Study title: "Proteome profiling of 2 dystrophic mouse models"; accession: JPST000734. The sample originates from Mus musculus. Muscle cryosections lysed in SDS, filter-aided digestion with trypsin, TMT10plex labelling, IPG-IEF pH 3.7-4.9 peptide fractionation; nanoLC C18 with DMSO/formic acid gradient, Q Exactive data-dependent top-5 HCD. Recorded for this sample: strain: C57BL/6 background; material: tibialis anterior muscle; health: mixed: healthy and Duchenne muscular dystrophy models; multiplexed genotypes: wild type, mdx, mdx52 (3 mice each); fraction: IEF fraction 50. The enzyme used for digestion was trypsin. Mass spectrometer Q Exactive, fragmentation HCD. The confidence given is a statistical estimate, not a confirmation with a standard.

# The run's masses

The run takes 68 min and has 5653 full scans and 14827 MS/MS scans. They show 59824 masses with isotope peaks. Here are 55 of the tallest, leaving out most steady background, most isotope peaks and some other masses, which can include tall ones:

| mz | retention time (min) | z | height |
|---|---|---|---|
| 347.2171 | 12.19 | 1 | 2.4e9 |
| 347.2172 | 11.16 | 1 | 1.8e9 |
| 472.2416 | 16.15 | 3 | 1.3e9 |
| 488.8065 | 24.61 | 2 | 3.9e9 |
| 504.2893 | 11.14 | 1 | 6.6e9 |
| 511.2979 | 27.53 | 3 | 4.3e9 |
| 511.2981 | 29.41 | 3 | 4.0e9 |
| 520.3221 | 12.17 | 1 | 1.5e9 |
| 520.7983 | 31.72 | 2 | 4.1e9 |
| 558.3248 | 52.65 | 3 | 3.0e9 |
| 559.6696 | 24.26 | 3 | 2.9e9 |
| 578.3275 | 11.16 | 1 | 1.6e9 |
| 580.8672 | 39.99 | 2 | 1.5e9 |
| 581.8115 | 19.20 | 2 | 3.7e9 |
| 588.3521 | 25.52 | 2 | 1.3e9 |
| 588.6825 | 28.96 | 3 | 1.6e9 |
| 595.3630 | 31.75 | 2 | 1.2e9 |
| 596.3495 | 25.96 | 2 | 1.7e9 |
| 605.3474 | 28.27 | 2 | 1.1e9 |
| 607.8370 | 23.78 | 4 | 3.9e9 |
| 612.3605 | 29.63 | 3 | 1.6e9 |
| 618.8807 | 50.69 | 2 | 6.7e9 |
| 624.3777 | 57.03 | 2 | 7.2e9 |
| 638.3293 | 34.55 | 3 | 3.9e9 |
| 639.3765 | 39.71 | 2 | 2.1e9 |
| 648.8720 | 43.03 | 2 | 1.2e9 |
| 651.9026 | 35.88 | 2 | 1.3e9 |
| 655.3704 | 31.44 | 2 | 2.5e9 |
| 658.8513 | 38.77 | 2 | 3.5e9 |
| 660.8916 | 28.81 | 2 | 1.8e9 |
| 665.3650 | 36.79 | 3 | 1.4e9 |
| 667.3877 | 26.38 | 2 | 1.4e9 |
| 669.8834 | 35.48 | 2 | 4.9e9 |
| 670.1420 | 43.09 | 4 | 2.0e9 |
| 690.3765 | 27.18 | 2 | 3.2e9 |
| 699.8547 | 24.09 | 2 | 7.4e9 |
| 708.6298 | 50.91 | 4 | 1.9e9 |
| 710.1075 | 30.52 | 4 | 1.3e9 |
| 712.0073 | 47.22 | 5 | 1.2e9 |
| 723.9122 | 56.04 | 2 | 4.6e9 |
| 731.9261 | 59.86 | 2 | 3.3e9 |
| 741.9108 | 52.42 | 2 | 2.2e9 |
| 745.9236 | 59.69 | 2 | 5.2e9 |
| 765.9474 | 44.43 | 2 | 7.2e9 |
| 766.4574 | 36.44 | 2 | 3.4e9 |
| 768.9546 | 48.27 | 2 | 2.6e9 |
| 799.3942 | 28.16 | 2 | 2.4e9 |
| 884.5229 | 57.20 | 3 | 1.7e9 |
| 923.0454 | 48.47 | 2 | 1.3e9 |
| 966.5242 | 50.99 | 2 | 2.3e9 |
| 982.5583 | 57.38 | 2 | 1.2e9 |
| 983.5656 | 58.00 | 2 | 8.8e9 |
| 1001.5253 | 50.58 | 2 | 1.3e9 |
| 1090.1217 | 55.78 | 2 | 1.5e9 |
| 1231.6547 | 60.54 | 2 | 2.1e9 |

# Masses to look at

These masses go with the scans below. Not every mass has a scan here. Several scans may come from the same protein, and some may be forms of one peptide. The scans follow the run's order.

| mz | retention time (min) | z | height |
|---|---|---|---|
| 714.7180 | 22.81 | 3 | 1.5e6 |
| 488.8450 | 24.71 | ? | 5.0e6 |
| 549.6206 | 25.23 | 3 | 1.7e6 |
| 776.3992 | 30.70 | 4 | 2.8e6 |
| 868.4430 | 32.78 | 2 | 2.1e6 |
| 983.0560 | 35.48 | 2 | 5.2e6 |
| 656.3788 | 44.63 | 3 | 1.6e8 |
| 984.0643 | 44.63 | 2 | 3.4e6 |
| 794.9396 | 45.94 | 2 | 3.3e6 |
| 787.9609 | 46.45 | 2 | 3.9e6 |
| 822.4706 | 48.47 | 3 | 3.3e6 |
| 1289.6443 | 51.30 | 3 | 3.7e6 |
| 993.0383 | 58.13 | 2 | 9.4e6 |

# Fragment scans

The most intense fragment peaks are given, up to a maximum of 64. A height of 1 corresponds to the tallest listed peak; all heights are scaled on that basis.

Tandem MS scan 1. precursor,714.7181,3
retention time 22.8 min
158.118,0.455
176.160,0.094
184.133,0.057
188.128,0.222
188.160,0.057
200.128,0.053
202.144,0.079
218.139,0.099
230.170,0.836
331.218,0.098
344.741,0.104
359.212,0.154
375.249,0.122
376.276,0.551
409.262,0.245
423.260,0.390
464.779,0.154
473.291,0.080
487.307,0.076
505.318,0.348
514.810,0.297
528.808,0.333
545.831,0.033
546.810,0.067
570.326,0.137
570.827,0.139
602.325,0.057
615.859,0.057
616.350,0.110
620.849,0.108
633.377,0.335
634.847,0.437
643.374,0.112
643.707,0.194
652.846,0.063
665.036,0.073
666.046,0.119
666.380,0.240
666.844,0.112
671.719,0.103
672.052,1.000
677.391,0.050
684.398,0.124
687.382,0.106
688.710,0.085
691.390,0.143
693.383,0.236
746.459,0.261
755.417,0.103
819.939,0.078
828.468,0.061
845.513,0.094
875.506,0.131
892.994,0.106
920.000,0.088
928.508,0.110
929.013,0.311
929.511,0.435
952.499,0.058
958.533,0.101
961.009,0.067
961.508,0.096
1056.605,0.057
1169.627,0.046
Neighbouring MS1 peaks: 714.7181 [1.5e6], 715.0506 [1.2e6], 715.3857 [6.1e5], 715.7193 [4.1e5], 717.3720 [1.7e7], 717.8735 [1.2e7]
Peaks accounted for:
230.170 → whole tag
376.276 → y1
423.260 → b3++
505.318 → y2
633.377 → y3
746.459 → y4
693.383 → prec-CH4SO+++
359.212 → b1
875.506 → y5
616.350 → y3-NH3
331.218 → a1
845.513 → b3
487.307 → y2-H2O
1056.605 → b5-CH4SO
Proposed sequence: (tmt)-EK(tmt)EM(ox)QM(ox)ELQEK(tmt)
Chance of being right: 99%
Source protein: Serine/threonine/tyrosine-interacting-like protein 2 (Styxl2, Q148W8)

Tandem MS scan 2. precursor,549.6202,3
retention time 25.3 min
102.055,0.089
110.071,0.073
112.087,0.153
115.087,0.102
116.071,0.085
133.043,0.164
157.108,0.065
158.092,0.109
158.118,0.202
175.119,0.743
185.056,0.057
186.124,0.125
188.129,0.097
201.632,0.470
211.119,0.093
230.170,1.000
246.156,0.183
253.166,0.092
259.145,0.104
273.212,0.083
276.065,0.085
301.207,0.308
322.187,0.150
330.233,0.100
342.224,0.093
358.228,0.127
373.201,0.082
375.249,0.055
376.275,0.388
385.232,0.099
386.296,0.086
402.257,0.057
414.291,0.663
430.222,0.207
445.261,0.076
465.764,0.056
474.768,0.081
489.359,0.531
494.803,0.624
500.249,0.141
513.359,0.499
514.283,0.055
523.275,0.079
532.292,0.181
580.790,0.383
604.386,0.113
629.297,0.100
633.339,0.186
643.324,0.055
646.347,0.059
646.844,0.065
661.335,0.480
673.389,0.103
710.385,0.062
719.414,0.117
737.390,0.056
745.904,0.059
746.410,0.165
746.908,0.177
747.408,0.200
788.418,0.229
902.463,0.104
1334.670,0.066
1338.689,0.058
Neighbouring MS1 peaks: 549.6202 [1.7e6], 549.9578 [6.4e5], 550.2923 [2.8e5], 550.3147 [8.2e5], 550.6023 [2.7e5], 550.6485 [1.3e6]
Peaks accounted for:
230.170 → whole tag
175.119 → y1
414.291 → b2
513.359 → b3
201.632 → y3++
301.207 → b1
788.418 → b5
430.222 → y7++
133.043 → imm(C(cam))
112.087 → imm(R-NH3)
158.092 → y1-NH3
902.463 → b6
259.145 → y4++
673.389 → b4
629.297 → y5-NH3
385.232 → y3-NH3
102.055 → imm(E)
386.296 → a2
273.212 → a1
373.201 → y6++
157.108 → y1-H2O
402.257 → y3
Proposed sequence: (tmt)-ALVC(cam)DNVEDARR
Chance of being right: 99%
Source protein: Structural maintenance of chromosomes protein 1A (Smc1a, Q9CU62)

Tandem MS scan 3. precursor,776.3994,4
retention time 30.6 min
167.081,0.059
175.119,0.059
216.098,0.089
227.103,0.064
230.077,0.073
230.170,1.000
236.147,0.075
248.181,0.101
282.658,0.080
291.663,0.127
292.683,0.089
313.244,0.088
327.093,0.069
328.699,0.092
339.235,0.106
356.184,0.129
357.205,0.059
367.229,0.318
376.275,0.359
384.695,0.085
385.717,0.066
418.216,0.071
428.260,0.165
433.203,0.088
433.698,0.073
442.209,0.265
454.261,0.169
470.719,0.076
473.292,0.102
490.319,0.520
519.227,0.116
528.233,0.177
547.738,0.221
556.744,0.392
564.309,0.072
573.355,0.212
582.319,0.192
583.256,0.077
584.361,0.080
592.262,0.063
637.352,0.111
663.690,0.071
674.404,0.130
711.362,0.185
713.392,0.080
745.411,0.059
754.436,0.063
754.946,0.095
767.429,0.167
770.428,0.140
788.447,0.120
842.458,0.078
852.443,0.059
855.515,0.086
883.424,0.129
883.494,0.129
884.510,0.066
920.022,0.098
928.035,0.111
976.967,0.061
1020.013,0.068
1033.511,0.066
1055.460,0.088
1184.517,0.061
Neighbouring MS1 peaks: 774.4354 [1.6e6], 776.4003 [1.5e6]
Peaks accounted for:
230.170 → whole tag
490.319 → y2
556.744 → b9++
376.275 → y1
367.229 → b1
442.209 → b6++
547.738 → b9-H2O++
573.355 → y3-CH4SO
582.319 → b3
711.362 → b4
528.233 → b8++
454.261 → b2
770.428 → int(PEK(tmt)EG)
674.404 → y4-CH4SO
356.184 → b4++
291.663 → b3++
788.447 → y5-CH4SO
519.227 → b8-H2O++
637.352 → y3
339.235 → a1
473.292 → y2-NH3
216.098 → int(SQ)
433.203 → b6-H2O++
1055.460 → b8
384.695 → b5++
282.658 → b3-H2O++
584.361 → int(PEK(tmt))
583.256 → b10-H2O++
470.719 → b7++
230.077 → int(GN(deam)G)
433.698 → b6-NH3++
564.309 → b3-H2O
418.216 → y5-NH3++
1033.511 → b16++
227.103 → int(PE)
592.262 → b10++
976.967 → b15++
852.443 → y5
Proposed sequence: (tmt)-HSQEGN(deam)GDGAPEK(tmt)EGLLANTM(ox)NK(tmt) picked at isotope +1
Chance of being right: 85%
Close rivals: other (15%)
Source protein: Sodium channel protein type 4 subunit alpha (Scn4a, Q9ER60)

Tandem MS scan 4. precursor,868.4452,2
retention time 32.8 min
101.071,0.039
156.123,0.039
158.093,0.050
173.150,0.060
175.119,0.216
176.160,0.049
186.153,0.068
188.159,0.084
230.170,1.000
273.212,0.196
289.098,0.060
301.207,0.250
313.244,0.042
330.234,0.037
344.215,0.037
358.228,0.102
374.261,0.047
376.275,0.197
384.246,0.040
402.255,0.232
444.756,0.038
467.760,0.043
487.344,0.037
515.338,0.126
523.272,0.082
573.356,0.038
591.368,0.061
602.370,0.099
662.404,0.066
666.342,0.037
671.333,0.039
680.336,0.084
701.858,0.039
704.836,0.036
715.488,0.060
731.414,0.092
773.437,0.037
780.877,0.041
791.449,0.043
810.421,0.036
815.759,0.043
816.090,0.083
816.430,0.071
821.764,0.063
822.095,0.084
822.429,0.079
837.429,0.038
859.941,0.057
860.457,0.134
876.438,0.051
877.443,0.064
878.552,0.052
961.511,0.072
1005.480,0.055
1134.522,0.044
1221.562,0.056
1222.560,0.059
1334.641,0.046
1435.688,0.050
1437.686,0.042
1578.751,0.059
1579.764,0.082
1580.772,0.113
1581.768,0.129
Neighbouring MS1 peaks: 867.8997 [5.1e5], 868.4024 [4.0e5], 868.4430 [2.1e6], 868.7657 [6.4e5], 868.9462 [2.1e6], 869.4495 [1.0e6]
Peaks accounted for:
230.170 → whole tag
301.207 → b1
402.255 → b2
175.119 → y1
273.212 → a1
860.457 → b6
515.338 → b3
602.370 → b4
731.414 → b5
961.511 → b7
1222.560 → y10 M+1
859.941 → prec-NH3++
1221.562 → y10
1005.480 → y8
876.438 → y7
158.093 → y1-NH3
1435.688 → y12
374.261 → a2
1334.641 → y11
1134.522 → y9
384.246 → b2-H2O
101.071 → imm(Q)
487.344 → a3
Proposed sequence: (tmt)-ATLSEETC(cam)QQLAR
Chance of being right: 99%
Source protein: 3',5'-cyclic-AMP phosphodiesterase 4A (Pde4a, O89084)

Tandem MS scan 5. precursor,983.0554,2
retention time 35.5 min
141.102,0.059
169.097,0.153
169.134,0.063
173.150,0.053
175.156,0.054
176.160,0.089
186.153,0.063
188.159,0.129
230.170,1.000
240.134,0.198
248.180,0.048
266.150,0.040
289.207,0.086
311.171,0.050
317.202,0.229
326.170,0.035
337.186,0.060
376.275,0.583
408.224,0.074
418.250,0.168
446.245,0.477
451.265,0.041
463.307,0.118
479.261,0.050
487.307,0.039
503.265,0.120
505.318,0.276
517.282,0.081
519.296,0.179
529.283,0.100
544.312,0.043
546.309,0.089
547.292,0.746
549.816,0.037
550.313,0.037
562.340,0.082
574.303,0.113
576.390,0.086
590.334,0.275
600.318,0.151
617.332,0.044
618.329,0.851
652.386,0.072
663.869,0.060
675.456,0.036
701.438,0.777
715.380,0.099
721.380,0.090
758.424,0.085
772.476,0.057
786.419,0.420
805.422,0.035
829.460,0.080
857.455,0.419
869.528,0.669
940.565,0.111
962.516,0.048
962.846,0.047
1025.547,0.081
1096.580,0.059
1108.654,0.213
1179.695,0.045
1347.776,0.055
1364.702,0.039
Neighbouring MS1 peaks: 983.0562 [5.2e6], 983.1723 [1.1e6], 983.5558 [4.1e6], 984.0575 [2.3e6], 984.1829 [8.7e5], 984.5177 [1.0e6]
Peaks accounted for:
230.170 → whole tag
618.329 → b4
701.438 → y4
547.292 → b3
869.528 → y6
376.275 → y1
446.245 → b2
786.419 → b6
857.455 → b7
505.318 → y2
590.334 → a4
317.202 → b1
1108.654 → y9
240.134 → int(APA)
519.296 → a3
418.250 → a2
169.097 → int(AP)
600.318 → b4-H2O
940.565 → y7
529.283 → b3-H2O
715.380 → b5
289.207 → a1
758.424 → a6
1025.547 → b9
829.460 → a7
408.224 → int(PAAPA)
337.186 → int(PAAP)
1096.580 → b10
141.102 → int(AP-CO)
772.476 → y5
1347.776 → y12
479.261 → int(PAAPAA)
311.171 → int(APAA)
1179.695 → y10
266.150 → int(PAP)
487.307 → y2-H2O
326.170 → int(PVE)
Proposed sequence: (tmt)-SETAPAAPAAPAPVEK(tmt)
Chance of being right: 99%
Source protein: Histone H1.3 (H1-3, P43277)

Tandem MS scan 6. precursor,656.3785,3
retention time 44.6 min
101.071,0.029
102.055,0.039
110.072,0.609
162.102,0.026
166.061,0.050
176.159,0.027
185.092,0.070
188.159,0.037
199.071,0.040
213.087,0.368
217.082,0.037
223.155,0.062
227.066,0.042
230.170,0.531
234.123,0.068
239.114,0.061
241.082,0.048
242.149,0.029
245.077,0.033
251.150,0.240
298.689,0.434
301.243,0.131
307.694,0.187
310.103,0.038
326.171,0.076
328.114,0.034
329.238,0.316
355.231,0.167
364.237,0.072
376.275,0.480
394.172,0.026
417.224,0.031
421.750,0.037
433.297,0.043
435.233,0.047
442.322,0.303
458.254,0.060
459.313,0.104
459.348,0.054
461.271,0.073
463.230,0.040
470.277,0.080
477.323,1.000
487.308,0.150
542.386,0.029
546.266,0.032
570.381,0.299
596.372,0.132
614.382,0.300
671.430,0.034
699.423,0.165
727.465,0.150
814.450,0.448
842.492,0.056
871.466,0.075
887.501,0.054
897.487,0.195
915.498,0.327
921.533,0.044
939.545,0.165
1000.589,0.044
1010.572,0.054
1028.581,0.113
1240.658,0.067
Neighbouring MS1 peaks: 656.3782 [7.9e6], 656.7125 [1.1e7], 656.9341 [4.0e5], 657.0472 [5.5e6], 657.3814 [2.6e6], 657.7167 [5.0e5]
Peaks accounted for:
477.323 → y2
110.072 → imm(H)
230.170 → whole tag
376.275 → y1
814.450 → b5
298.689 → y3-H2O++
213.087 → int(PD)
915.498 → b6
329.238 → b1
442.322 → b2
614.382 → y3
570.381 → b3
251.150 → int(LH)
897.487 → b6-H2O
307.694 → y3++
355.231 → y4-H2O++
939.545 → y6
699.423 → b4
727.465 → y4
596.372 → y3-H2O
301.243 → a1
1028.581 → b7
459.313 → y2-H2O
470.277 → y6++
326.171 → int(LPD)
461.271 → y6-H2O++
364.237 → y4++
185.092 → int(PD-CO)
1240.658 → b9
223.155 → int(LH-CO)
239.114 → int(HT)
842.492 → y5
887.501 → a6
1010.572 → b7-H2O
921.533 → y6-H2O
1000.589 → a7
227.066 → int(ED-H2O)
463.230 → int(PDLH)
199.071 → int(DT-H2O)
102.055 → imm(E)
421.750 → y5++
217.082 → int(DT)
671.430 → a4
245.077 → int(ED)
242.149 → int(LQ)
542.386 → a3
101.071 → imm(Q)
Proposed sequence: (tmt)-VLQEDTLPDLHTK(tmt)
Chance of being right: 99%
Source protein: Basigin (Bsg, P18572)

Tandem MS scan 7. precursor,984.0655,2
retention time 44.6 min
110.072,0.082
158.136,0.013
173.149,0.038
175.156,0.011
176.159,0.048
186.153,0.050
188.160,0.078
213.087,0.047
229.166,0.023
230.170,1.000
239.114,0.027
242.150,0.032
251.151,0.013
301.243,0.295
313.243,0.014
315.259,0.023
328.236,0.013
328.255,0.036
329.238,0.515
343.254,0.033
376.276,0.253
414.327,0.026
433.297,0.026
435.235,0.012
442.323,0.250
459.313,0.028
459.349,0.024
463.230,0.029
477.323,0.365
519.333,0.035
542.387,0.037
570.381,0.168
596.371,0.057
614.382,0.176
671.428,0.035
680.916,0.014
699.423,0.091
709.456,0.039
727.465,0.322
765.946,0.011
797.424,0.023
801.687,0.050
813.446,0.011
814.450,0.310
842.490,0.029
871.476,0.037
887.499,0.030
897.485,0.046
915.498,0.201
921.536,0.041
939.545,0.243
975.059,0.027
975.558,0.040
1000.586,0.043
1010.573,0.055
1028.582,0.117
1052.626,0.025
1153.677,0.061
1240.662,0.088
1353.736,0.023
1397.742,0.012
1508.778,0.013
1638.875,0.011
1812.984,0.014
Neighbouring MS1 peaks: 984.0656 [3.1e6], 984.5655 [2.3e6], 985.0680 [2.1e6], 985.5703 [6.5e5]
The same neutral mass as scan 6, in a different charge state and at about the same time. Recurring here: scan 6's b7, b9, y1, y2, y3, y4, y5 and y6.
Peaks accounted for:
230.170 → whole tag
329.238 → b1
477.323 → y2
727.465 → y4
814.450 → b5
301.243 → a1
376.276 → y1
442.323 → b2
939.545 → y6
915.498 → b6
614.382 → y3
570.381 → b3
1028.582 → b7
699.423 → b4
1240.662 → b9
110.072 → imm(H)
1153.677 → y8
596.371 → y3-H2O
1010.573 → b7-H2O
213.087 → int(PD)
897.485 → b6-H2O
1000.586 → a7
921.536 → y6-H2O
975.558 → prec-NH3++
709.456 → y4-H2O
542.387 → a3
671.428 → a4
242.150 → int(LQ)
887.499 → a6
463.230 → int(PDLH)
842.490 → y5
459.313 → y2-H2O
975.059 → prec-H2O++
239.114 → int(HT)
414.327 → a2
1052.626 → y7
797.424 → b5-NH3
1353.736 → b10
251.151 → int(LH)
1508.778 → y11-NH3
1397.742 → y10
1638.875 → y12
Proposed sequence: (tmt)-VLQEDTLPDLHTK(tmt)
Chance of being right: 99%
Source protein: Basigin (Bsg, P18572)

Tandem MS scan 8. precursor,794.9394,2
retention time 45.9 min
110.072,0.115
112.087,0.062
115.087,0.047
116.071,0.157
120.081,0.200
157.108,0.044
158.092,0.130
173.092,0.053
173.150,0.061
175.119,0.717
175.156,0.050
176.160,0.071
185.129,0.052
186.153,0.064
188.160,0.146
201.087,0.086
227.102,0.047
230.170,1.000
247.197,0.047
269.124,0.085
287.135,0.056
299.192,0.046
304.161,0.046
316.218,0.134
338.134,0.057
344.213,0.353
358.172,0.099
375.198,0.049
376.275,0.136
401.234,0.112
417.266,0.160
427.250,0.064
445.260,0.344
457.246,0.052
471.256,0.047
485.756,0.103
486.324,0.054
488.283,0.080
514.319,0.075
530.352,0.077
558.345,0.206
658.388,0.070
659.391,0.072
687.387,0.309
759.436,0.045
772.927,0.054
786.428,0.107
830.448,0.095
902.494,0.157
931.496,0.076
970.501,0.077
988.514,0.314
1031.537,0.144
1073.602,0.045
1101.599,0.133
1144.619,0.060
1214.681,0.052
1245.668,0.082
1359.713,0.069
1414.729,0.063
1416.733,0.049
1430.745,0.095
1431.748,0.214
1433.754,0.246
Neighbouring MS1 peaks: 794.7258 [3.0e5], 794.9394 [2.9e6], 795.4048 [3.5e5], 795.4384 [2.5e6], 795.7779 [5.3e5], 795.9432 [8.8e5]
Peaks accounted for:
230.170 → whole tag
175.119 → y1
344.213 → b1
445.260 → b2
988.514 → b7
687.387 → b4
558.345 → b3
417.266 → a2
902.494 → y8
1031.537 → y9
316.218 → a1
1101.599 → b8
158.092 → y1-NH3
786.428 → prec-NH3++
358.172 → y3-NH3
830.448 → b5
201.087 → int(AE)
1245.668 → y11
488.283 → y4
970.501 → b7-H2O
530.352 → a3
931.496 → b6
659.391 → a4
658.388 → y6
427.250 → b2-H2O
112.087 → imm(R-NH3)
1144.619 → y10
287.135 → y2-NH3
173.092 → int(AE-CO)
1214.681 → b9
185.129 → int(LA)
375.198 → y3
471.256 → y4-NH3
304.161 → y2
1073.602 → a8
759.436 → y7
157.108 → y1-H2O
Proposed sequence: (tmt)-NTIEE(me)TGILAER
Chance of being right: 90%
Source protein: Laminin subunit gamma-1 (Lamc1, P02468)

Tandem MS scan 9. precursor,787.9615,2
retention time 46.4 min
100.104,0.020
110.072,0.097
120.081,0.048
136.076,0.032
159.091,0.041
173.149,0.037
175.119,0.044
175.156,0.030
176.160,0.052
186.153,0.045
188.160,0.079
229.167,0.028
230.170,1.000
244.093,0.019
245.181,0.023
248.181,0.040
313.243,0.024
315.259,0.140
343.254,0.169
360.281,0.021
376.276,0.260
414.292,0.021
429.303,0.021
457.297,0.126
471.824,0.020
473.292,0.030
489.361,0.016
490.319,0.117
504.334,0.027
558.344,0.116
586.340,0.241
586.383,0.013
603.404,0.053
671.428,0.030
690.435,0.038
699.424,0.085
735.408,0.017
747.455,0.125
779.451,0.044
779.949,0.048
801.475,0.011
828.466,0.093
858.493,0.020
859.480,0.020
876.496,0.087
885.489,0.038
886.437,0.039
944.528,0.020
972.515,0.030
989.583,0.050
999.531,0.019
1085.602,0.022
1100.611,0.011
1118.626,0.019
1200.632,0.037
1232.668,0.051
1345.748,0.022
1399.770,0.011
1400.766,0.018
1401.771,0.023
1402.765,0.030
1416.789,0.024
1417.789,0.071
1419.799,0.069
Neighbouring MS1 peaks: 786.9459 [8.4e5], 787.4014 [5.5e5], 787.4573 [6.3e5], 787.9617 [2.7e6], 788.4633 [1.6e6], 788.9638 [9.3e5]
Peaks accounted for:
230.170 → whole tag
376.276 → y1
586.340 → b3
343.254 → b1
315.259 → a1
457.297 → b2
747.455 → y5
490.319 → y2
558.344 → a3
828.466 → b5
876.496 → y6
699.424 → b4
603.404 → y3
1232.668 → y9
989.583 → y7
779.949 → prec-NH3++ M+1
779.451 → prec-NH3++
690.435 → y4
885.489 → b6
473.292 → y2-NH3
972.515 → b7
671.428 → a4
1085.602 → b8
429.303 → a2
944.528 → a7
858.493 → y6-H2O
859.480 → y6-NH3
244.093 → int(NE)
1118.626 → y8
1100.611 → y8-H2O
Proposed sequence: (tmt)-LNEIEGSLNK(tmt)
Chance of being right: 99%
Source protein: Laminin subunit gamma-1 (Lamc1, P02468)

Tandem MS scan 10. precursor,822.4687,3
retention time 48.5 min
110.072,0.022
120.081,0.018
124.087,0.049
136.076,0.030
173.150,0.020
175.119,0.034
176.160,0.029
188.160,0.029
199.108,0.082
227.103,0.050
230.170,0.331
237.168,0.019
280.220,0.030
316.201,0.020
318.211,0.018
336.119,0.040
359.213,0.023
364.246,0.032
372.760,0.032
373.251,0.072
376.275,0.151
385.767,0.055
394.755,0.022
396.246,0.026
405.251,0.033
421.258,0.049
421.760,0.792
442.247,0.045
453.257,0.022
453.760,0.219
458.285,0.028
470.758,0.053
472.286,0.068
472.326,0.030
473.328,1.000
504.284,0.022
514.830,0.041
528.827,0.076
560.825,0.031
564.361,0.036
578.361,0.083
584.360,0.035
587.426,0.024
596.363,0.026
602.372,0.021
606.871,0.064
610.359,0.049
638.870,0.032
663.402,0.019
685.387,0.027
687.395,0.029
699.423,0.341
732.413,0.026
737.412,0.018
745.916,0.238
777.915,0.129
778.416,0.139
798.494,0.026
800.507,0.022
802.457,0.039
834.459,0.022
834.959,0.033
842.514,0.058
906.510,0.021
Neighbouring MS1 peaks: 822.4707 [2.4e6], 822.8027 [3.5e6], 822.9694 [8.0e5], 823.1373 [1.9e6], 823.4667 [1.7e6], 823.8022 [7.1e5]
Peaks accounted for:
473.328 → y2
699.423 → y4
230.170 → whole tag
453.760 → b4++
376.275 → y1
778.416 → b10++ M+1
777.915 → b10++
199.108 → int(PE-CO)
842.514 → b4-CH4SO
227.103 → int(PE)
610.359 → b7++
336.119 → int(GYD)
584.360 → y3-H2O
834.959 → b11++ M+1
638.870 → b8++
560.825 → b6++
136.076 → imm(Y)
396.246 → b3++
798.494 → y5
587.426 → b1
504.284 → b5++
834.459 → b11++
906.510 → b4
602.372 → y3
237.168 → y2++
Proposed sequence: (tmt)-K(tmt)GM(ox)N(deam)TLVGYDLVPEPK(tmt)
Chance of being right: 99%
Source protein: Cytochrome c oxidase subunit 5A, mitochondrial (Cox5a, P12787)

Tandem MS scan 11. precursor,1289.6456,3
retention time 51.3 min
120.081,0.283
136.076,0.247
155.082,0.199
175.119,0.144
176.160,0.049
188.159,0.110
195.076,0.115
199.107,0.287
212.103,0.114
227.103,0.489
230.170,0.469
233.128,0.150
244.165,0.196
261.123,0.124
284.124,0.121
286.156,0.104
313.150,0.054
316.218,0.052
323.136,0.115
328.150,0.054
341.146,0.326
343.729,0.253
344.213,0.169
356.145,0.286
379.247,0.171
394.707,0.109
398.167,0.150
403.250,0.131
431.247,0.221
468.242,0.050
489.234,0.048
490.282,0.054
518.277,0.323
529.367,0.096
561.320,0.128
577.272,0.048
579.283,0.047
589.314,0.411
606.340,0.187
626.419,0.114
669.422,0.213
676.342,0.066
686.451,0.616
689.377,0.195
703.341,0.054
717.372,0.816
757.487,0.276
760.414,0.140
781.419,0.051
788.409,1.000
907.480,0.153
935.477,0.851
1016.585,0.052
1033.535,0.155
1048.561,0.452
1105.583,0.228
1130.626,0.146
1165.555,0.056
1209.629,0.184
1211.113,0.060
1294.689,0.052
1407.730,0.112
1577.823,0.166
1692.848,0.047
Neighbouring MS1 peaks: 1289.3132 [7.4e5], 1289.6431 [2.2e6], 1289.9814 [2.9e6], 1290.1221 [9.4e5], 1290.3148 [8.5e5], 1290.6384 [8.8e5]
Peaks accounted for:
788.409 → b6
935.477 → b7
717.372 → b5
686.451 → y4
227.103 → int(PE)
230.170 → whole tag
1048.561 → b8
589.314 → b4
341.146 → int(PEN)
518.277 → b3
199.107 → int(PE-CO)
356.145 → int(PEE)
120.081 → imm(F)
757.487 → y5
343.729 → y4++
136.076 → imm(Y)
1105.583 → b9
431.247 → b2
669.422 → y4-NH3
155.082 → int(GP)
689.377 → a5
379.247 → y5++
344.213 → b1
1033.535 → y16++
907.480 → a7
398.167 → int(GPEN)
233.128 → int(PY-CO)
1130.626 → y8
175.119 → y1
760.414 → a6
403.250 → a2
561.320 → a4
261.123 → int(PY)
284.124 → int(GPE)
323.136 → int(PEN-H2O)
212.103 → int(NP)
1407.730 → y10
1211.113 → y19++
490.282 → a3
1016.585 → y7
316.218 → a1
489.234 → int(PYLD)
Proposed sequence: (tmt)-NSSAQAFLGPENPEEPYLDGINYNC(cam)VAPGK(tmt)R picked at isotope +1
Chance of being right: 98%
Source protein: Structural maintenance of chromosomes protein 1A (Smc1a, Q9CU62)

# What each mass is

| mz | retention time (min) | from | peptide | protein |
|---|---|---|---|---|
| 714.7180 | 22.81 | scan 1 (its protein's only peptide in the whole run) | (tmt)-EK(tmt)EM(ox)QM(ox)ELQEK(tmt) | Styxl2 (rests on one peptide) |
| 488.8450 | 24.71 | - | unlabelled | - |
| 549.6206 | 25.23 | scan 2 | (tmt)-ALVC(cam)DNVEDARR | Smc1a |
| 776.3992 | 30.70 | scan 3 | (tmt)-HSQEGN(deam)GDGAPEK(tmt)EGLLANTM(ox)NK(tmt) picked at isotope +1 | Scn4a |
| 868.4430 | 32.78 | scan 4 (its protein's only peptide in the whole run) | (tmt)-ATLSEETC(cam)QQLAR | Pde4a (rests on one peptide) |
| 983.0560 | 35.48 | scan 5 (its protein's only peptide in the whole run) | (tmt)-SETAPAAPAAPAPVEK(tmt) | H1-3 (rests on one peptide) |
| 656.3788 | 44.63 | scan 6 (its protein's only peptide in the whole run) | (tmt)-VLQEDTLPDLHTK(tmt) | Bsg (rests on one peptide) |
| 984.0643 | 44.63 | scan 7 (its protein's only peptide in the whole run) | (tmt)-VLQEDTLPDLHTK(tmt) | Bsg (rests on one peptide) |
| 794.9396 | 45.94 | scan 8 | (tmt)-NTIEE(me)TGILAER | Lamc1 |
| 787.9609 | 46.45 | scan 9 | (tmt)-LNEIEGSLNK(tmt) | Lamc1 |
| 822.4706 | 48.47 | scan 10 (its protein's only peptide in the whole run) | (tmt)-K(tmt)GM(ox)N(deam)TLVGYDLVPEPK(tmt) | Cox5a (rests on one peptide) |
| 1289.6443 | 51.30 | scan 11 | (tmt)-NSSAQAFLGPENPEEPYLDGINYNC(cam)VAPGK(tmt)R picked at isotope +1 | Smc1a |
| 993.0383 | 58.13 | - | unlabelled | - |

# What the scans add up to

- Scans 2 and 11: 2 peptides of Structural maintenance of chromosomes protein 1A (Smc1a, Q9CU62). These scans cover residues 616-627 and 1091-1121 of its 1233 residues.
- Scans 8 and 9: 2 peptides of Laminin subunit gamma-1 (Lamc1, P02468). These scans cover residues 1120-1131 and 1533-1542 of its 1607 residues.